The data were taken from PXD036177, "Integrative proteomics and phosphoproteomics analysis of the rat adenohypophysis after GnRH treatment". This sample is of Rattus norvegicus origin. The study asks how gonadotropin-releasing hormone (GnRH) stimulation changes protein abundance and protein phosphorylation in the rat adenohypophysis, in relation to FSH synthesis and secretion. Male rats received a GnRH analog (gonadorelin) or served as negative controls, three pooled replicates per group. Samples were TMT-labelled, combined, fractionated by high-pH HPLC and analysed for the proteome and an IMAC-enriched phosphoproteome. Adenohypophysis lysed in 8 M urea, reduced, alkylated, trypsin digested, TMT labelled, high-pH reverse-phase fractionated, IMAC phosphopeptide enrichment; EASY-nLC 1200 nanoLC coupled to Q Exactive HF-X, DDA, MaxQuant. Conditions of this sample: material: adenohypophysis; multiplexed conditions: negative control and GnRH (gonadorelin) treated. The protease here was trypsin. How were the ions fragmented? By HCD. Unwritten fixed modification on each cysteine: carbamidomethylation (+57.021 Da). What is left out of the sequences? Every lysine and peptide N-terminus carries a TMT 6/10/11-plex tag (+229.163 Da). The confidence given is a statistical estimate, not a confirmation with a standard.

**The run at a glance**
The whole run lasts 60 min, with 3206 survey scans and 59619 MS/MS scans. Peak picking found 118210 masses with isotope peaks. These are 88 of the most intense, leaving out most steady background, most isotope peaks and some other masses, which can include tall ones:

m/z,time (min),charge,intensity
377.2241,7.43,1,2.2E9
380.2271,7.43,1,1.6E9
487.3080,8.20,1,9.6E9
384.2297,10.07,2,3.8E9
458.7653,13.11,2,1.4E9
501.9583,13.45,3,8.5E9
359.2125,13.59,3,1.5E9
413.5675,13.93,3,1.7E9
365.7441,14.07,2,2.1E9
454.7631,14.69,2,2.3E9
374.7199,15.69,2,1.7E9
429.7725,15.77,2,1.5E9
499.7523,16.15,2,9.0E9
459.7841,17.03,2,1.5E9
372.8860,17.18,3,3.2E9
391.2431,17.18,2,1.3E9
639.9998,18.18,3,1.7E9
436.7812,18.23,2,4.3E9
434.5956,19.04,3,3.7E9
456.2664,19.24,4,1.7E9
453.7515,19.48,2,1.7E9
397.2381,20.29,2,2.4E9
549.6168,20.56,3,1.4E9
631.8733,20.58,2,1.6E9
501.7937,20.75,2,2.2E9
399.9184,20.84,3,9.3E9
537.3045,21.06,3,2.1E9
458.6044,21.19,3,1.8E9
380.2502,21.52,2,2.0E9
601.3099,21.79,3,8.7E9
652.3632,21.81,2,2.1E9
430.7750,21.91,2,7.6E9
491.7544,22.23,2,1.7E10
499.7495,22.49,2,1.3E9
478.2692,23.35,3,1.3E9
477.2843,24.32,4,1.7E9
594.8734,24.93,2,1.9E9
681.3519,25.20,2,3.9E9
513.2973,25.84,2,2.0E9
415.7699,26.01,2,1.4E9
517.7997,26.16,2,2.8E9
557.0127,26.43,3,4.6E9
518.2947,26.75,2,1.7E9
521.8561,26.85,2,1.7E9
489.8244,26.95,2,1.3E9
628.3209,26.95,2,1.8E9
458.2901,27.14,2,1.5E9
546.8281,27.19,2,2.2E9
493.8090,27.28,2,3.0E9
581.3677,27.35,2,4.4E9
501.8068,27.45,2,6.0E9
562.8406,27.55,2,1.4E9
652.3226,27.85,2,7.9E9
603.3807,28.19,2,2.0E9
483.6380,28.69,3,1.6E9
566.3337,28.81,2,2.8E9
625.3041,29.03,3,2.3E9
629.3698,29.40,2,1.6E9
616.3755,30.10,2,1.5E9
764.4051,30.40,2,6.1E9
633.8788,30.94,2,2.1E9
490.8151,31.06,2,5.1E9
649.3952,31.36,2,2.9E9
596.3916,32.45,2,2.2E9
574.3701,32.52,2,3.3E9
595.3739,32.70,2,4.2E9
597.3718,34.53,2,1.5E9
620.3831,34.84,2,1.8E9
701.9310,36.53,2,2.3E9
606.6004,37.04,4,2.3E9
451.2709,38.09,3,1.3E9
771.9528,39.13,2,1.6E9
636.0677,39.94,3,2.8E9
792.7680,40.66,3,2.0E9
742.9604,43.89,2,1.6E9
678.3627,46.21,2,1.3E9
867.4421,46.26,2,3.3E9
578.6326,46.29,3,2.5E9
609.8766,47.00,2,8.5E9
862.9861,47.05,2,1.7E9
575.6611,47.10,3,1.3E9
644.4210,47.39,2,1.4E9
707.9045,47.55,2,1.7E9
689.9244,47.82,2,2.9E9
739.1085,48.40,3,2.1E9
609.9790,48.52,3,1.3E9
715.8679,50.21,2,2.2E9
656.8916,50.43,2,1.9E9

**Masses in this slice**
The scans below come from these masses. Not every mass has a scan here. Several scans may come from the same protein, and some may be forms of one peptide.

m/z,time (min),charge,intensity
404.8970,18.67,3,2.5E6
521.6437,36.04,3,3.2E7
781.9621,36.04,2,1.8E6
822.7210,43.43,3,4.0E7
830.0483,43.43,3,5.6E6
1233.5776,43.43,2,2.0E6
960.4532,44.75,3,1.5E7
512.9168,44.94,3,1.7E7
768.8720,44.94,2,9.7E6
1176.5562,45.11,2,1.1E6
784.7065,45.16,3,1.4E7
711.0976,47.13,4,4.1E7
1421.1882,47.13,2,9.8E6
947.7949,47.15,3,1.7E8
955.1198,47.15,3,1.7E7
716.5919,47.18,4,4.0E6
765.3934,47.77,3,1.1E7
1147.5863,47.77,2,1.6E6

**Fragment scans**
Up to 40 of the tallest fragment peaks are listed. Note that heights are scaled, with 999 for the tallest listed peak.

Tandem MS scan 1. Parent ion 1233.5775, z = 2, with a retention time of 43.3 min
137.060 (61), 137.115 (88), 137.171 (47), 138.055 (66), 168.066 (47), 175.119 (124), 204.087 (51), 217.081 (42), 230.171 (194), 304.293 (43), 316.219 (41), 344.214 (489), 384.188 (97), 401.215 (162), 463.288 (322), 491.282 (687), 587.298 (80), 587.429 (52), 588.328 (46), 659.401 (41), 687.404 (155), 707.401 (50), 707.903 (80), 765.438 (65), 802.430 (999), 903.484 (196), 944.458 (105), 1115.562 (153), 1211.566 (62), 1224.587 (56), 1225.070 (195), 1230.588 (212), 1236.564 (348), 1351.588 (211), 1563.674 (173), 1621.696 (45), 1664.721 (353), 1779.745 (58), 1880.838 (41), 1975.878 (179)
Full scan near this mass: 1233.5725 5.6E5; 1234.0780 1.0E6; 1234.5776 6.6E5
Match: NFPVDTPDDYETQQWPER (confidence 0.99)
From: Secretogranin-2 (Scg2, P10362)
Ion assignments:
175.119: y1
401.215: y3
587.298: y4
944.458: y7
1236.564: y9
1351.588: y10
1563.674: y12
1664.721: y13
1779.745: y14
1975.878: y16
344.214: b1
491.282: b2
588.328: b3
687.404: b4
802.430: b5
903.484: b6
1115.562: b8
1230.588: b9
384.188: y3-NH3
316.219: a1
463.288: a2
1225.070: precursor-NH3^2
217.081: int. DT
230.171: tag ion

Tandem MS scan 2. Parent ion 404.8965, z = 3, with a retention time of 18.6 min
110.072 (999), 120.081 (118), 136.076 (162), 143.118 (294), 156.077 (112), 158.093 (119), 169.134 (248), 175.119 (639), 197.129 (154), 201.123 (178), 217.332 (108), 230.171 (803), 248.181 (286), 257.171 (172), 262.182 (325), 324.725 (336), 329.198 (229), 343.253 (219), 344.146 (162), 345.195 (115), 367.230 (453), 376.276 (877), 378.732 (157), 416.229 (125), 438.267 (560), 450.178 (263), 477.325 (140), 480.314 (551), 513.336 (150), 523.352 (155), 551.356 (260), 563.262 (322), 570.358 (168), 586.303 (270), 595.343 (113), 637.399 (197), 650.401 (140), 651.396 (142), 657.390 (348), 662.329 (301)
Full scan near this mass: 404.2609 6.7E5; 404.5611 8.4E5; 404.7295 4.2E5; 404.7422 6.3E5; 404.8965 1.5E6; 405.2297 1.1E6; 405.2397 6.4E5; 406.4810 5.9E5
Match: HIAFGGPER (confidence 0.30)
From: Structural maintenance of chromosomes protein (Smc1b, D3ZE73), if the peptide is right
Ion assignments:
175.119: y1
662.329: y6
367.230: b1
480.314: b2
551.356: b3
158.093: y1-NH3
523.352: a3
110.072: Imm-H
120.081: Imm-F
230.171: tag ion

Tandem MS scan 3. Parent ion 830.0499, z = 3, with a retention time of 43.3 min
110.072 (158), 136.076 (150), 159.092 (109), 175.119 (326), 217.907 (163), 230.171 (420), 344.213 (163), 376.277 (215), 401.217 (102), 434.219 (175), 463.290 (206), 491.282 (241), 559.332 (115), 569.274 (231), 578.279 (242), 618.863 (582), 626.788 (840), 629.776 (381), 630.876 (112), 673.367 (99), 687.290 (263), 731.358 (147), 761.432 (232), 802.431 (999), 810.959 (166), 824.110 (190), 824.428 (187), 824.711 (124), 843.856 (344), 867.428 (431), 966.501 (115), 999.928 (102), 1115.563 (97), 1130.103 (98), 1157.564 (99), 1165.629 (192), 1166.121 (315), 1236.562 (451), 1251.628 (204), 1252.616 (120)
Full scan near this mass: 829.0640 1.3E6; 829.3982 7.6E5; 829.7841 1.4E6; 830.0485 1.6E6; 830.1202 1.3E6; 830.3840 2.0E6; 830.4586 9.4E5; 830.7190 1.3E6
Match: NFPVDTPDDYETQQWPER and a sodium ion in place of a proton (+21.982 Da), position not fixed by the fragments (confidence 0.40)
From: Secretogranin-2 (Scg2, P10362), if the peptide is right
Ion assignments:
175.119: y1
401.217: y3
1236.562: y9
687.290: y10^2
843.856: y13^2
344.213: b1
491.282: b2
802.431: b5
1115.563: b8
463.290: a2
136.076: Imm-Y
159.092: Imm-W
230.171: tag ion

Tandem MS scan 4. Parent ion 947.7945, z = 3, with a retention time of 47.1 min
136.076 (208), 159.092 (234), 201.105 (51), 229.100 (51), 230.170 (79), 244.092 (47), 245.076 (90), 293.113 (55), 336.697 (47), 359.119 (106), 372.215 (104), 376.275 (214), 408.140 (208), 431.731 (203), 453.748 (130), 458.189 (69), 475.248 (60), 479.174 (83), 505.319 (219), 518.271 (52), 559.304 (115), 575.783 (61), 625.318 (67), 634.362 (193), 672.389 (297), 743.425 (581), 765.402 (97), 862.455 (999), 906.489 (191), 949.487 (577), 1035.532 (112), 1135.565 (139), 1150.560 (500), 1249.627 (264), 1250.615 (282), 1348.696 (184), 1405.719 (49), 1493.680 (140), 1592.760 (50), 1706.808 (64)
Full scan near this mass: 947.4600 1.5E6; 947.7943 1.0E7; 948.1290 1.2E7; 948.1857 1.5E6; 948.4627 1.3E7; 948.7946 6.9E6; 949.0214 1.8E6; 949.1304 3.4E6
Match: TNNIAYEDVVGGEDWSPMEEK (confidence 0.99)
From: Secretogranin-2 (Scg2, P10362)
Ion assignments:
376.275: y1
505.319: y2
634.362: y3
765.402: y4
862.455: y5
431.731: y5^2
949.487: y6
475.248: y6^2
1135.565: y7
1493.680: y11
1592.760: y12
559.304: b3
672.389: b4
743.425: b5
906.489: b6
1035.532: b7
1150.560: b8
1249.627: b9
1348.696: b10
1405.719: b11
1706.808: b14
201.105: int. PM-CO
229.100: int. PM
244.092: int. GGE
245.076: int. ED
293.113: int. YE
359.119: int. GGED
408.140: int. YED
479.174: int. AYED
136.076: Imm-Y
159.092: Imm-W
230.170: tag ion

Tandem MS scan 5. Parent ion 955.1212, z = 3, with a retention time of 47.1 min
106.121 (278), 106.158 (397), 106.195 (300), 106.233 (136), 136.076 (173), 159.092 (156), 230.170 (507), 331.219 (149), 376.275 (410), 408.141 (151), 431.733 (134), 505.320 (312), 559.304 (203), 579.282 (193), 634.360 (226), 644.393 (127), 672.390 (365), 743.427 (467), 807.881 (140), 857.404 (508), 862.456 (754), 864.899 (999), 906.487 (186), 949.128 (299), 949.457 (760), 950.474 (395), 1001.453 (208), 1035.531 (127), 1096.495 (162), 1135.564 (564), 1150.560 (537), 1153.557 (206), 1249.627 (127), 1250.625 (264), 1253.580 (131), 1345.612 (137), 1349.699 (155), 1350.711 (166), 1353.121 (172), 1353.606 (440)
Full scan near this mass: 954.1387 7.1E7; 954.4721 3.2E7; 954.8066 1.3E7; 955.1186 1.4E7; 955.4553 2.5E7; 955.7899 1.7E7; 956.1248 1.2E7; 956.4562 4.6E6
Against scan 4, this peptide measures about 21.98 Da heavier. Recurring here: that scan's b8, b9, y1, y2, y3, y5, y5^2 and y7.
Match: TNNIAYEDVVGGEDWSPMEEK plus a sodium ion in place of a proton (+21.982 Da), site not determined (confidence 0.90)
From: Secretogranin-2 (Scg2, P10362)
Ion assignments:
376.275: y1
505.320: y2
634.360: y3
862.456: y5
431.733: y5^2
1135.564: y7
857.404: y13^2
1096.495: y17^2
331.219: b1
559.304: b3
672.390: b4
743.427: b5
906.487: b6
1035.531: b7
1150.560: b8
1249.627: b9
644.393: a4
949.128: precursor-H2O^3
949.457: precursor-NH3^3
408.141: int. YED
136.076: Imm-Y
159.092: Imm-W
230.170: tag ion

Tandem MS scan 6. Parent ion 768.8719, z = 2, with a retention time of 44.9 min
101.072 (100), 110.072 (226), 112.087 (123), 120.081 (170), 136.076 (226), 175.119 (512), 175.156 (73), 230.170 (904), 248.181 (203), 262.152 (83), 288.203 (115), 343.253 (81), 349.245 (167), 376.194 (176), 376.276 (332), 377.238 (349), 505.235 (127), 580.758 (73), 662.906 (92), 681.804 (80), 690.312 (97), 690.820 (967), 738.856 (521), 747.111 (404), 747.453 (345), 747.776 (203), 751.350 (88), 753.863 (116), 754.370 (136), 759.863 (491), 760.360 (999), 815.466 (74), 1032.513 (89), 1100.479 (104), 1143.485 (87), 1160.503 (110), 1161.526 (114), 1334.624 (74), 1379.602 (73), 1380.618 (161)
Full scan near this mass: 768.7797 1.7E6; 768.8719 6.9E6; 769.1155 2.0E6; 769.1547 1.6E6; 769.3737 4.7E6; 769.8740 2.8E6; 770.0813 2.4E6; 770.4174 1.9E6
Match: FPLMYEENSR with a sodium ion in place of a proton (+21.982 Da); the site is not settled (confidence 0.90)
From: Secretogranin-2 (Scg2, P10362)
Ion assignments:
175.119: y1
262.152: y2
376.194: y3
505.235: y4
1160.503: y9
580.758: y9^2
377.238: b1
1032.513: b6
1143.485: y9-NH3
349.245: a1
759.863: precursor-H2O^2
760.360: precursor-NH3^2
112.087: Imm-R-NH3
120.081: Imm-F
136.076: Imm-Y
230.170: tag ion

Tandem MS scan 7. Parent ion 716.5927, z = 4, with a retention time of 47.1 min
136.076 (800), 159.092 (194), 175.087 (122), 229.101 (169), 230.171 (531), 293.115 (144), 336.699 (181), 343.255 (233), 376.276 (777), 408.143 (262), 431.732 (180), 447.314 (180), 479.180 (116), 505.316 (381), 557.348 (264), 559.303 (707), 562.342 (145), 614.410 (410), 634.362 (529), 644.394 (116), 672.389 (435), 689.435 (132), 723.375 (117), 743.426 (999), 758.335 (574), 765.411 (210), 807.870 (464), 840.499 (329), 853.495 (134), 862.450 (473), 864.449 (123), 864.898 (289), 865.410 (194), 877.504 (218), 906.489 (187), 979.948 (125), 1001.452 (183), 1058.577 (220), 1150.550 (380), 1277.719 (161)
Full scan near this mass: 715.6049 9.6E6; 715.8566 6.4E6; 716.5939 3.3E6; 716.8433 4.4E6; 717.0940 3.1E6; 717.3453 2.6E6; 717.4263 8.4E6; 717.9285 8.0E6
Same neutral mass as scan 5, in a different charge state and at about the same time. A modification may sit on another residue here, which would move the fragments between the two sites. Recurring here: that scan's b5, b6, b8, y1, y2, y3, y5 and y5^2.
Match: TNNIAYEDVVGGEDWSPMEEK, carrying a sodium ion in place of a proton (+21.982 Da) at an undetermined site (confidence 0.90)
From: Secretogranin-2 (Scg2, P10362)
Ion assignments:
376.276: y1
505.316: y2
634.362: y3
862.450: y5
431.732: y5^2
758.335: y11^2
807.870: y12^2
559.303: b3
672.389: b4
743.426: b5
906.489: b6
1150.550: b8
644.394: a4
229.101: int. PM
293.115: int. YE
408.143: int. YED
479.180: int. AYED
136.076: Imm-Y
159.092: Imm-W
230.171: tag ion

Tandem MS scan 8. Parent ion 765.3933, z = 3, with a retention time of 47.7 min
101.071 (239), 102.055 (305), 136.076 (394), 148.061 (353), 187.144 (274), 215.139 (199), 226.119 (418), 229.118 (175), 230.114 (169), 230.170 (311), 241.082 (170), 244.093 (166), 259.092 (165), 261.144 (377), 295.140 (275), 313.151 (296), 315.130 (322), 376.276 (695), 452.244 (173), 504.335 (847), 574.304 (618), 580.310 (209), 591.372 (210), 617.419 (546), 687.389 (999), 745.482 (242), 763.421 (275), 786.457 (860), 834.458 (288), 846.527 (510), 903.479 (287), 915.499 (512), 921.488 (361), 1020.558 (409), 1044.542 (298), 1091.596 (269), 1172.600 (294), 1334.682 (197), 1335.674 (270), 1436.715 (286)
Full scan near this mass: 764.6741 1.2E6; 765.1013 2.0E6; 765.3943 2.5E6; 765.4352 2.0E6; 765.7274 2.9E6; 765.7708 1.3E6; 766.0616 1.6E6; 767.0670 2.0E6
Match: TNEIVEEQYTPQSLATLE (confidence 0.99)
From: Secretogranin-2 (Scg2, P10362)
Ion assignments:
148.061: y1
261.144: y2
574.304: b3
687.389: b4
786.457: b5
915.499: b6
1044.542: b7
1172.600: b8
1335.674: b9
1436.715: b10
295.140: int. PQS-H2O
313.151: int. PQS
101.071: Imm-Q
102.055: Imm-E
136.076: Imm-Y
230.170: tag ion

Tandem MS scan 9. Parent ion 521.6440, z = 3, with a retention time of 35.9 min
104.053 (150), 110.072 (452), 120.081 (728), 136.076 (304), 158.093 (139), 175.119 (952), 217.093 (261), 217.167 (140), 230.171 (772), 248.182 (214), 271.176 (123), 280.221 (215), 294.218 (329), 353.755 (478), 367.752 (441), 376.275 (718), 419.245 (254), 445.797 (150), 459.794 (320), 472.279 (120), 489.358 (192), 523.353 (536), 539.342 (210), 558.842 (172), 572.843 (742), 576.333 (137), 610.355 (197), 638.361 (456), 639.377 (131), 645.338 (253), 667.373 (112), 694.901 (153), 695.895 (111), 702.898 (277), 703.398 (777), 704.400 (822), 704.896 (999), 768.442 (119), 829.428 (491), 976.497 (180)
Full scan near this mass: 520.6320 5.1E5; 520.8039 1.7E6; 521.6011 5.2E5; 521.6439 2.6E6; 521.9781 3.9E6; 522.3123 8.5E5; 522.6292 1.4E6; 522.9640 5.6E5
Match: KFPSPEMIR (confidence 0.99)
From: Secretogranin-2 (Scg2, P10362)
Ion assignments:
175.119: y1
419.245: y3
645.338: y5
829.428: y7
976.497: y8
294.218: b1^2
367.752: b2^2
459.794: b4^2
572.843: b6^2
638.361: b7^2
694.901: b8^2
158.093: y1-NH3
271.176: y2-NH3
104.053: Imm-M
120.081: Imm-F
230.171: tag ion

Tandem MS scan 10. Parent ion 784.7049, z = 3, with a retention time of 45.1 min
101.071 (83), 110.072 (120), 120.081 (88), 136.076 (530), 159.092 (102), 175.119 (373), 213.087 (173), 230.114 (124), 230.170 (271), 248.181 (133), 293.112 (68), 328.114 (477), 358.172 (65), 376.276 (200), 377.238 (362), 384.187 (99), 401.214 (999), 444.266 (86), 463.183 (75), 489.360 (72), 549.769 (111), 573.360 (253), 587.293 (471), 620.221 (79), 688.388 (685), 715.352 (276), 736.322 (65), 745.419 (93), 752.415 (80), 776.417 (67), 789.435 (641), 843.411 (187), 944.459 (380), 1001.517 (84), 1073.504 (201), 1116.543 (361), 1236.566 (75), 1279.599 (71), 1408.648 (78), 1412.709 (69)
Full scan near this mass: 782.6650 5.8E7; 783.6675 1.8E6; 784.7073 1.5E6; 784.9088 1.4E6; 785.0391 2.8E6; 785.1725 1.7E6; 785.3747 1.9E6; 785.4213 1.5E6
Compared with scan 1, this peptide measures about 114.05 Da lighter. Recurring here: that scan's y1, y3, y4, y7 and y9. Moved by the same mass: scan 1's b2 to 377.238 (b1 here), b4 to 573.360 (b3 here), b5 to 688.388 (b4 here), b6 to 789.435 (b5 here), b8 to 1001.517 (b7 here).
Match: FPVDTPDDYETQQWPER (confidence 0.99)
From: Secretogranin-2 (Scg2, P10362)
Ion assignments:
175.119: y1
401.214: y3
587.293: y4
715.352: y5
843.411: y6
944.459: y7
1073.504: y8
1236.566: y9
377.238: b1
573.360: b3
688.388: b4
789.435: b5
1001.517: b7
1116.543: b8
1279.599: b9
1408.648: b10
384.187: y3-NH3
213.087: int. PD
230.114: int. TQ
293.112: int. YE
328.114: int. PDD
358.172: int. TQQ
620.221: int. PDDYE
101.071: Imm-Q
120.081: Imm-F
136.076: Imm-Y
159.092: Imm-W
230.170: tag ion

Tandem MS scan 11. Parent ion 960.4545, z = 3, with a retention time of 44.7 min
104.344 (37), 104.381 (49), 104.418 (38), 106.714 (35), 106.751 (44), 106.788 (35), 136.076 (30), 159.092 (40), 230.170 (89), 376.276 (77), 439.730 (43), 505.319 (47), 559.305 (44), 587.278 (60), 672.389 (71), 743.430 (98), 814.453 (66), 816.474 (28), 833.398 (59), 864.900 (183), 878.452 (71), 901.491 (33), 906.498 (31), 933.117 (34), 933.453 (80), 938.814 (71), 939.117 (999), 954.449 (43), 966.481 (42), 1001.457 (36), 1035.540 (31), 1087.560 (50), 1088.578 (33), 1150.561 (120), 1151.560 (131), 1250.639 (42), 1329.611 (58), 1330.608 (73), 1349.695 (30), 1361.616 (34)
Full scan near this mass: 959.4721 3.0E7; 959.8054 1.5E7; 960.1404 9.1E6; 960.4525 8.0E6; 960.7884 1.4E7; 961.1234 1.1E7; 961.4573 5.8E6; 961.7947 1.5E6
Relative to scan 5, the neutral mass is about 16.00 Da heavier. Recurring here: scan 5's b3, b4, b5, b6, b7, b8, y1 and y2. Moved by the same mass, divided by the ion's charge: that scan's y5 to 878.452, y5^2 to 439.730, y7 to 1151.560.
Match: TNNIAYEDVVGGEDWSPM(ox)EEK with a sodium ion in place of a proton (+21.982 Da) (unlocalised) (confidence 0.80) / TNNIAYEDVVGGEDWSP(ox)MEEK plus a sodium ion in place of a proton (+21.982 Da), site not determined (confidence 0.05)
Localization is not certain.
From: Secretogranin-2 (Scg2, P10362)
Ion assignments (first sequence):
376.276: y1
505.319: y2
878.452: y5
439.730: y5^2
1151.560: y7
559.305: b3
672.389: b4
743.430: b5
906.498: b6
1035.540: b7
1150.561: b8
814.453: y5-CH4SO
901.491: y6-CH4SO
1087.560: y7-CH4SO
939.117: precursor-CH4SO^3
954.449: precursor-H2O^3
136.076: Imm-Y
159.092: Imm-W
230.170: tag ion

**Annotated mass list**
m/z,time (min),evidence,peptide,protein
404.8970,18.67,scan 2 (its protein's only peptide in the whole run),HIAFGGPER (only a guess),"Smc1b, if the peptide is right (rests on one peptide)"
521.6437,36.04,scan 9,KFPSPEMIR,Scg2
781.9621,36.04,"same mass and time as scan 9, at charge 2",KFPSPEMIR,Scg2
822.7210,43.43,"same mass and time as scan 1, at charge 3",NFPVDTPDDYETQQWPER,Scg2
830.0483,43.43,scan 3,"NFPVDTPDDYETQQWPER, carrying a sodium ion in place of a proton (+21.982 Da) at an undetermined site (only a guess)","Scg2, if the peptide is right"
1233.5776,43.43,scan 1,NFPVDTPDDYETQQWPER,Scg2
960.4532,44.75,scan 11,TNNIAYEDVVGGEDWSPM(ox)EEK with a sodium ion in place of a proton (+21.982 Da); the site is not settled (site uncertain),Scg2
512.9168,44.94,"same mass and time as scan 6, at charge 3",FPLMYEENSR with a sodium ion in place of a proton (+21.982 Da); the site is not settled,Scg2
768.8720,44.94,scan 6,"FPLMYEENSR and a sodium ion in place of a proton (+21.982 Da), position not fixed by the fragments",Scg2
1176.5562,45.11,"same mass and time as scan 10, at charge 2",FPVDTPDDYETQQWPER,Scg2
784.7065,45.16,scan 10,FPVDTPDDYETQQWPER,Scg2
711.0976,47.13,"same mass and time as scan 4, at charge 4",TNNIAYEDVVGGEDWSPMEEK,Scg2
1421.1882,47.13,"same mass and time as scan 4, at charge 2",TNNIAYEDVVGGEDWSPMEEK,Scg2
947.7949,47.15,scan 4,TNNIAYEDVVGGEDWSPMEEK,Scg2
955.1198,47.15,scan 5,"TNNIAYEDVVGGEDWSPMEEK and a sodium ion in place of a proton (+21.982 Da), position not fixed by the fragments",Scg2
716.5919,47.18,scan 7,TNNIAYEDVVGGEDWSPMEEK with a sodium ion in place of a proton (+21.982 Da); the site is not settled,Scg2
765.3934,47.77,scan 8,TNEIVEEQYTPQSLATLE,Scg2
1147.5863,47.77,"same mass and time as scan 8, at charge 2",TNEIVEEQYTPQSLATLE,Scg2

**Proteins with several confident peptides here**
- Scans 1, 4, 5, 6, 7, 8, 9, 10 and 11: 6 peptides of Secretogranin-2 (Scg2, P10362). These scans cover residues 49-57, 144-161, 168-177, 184-201 and 238-258 of its 619 residues. Scan 3 may belong here too.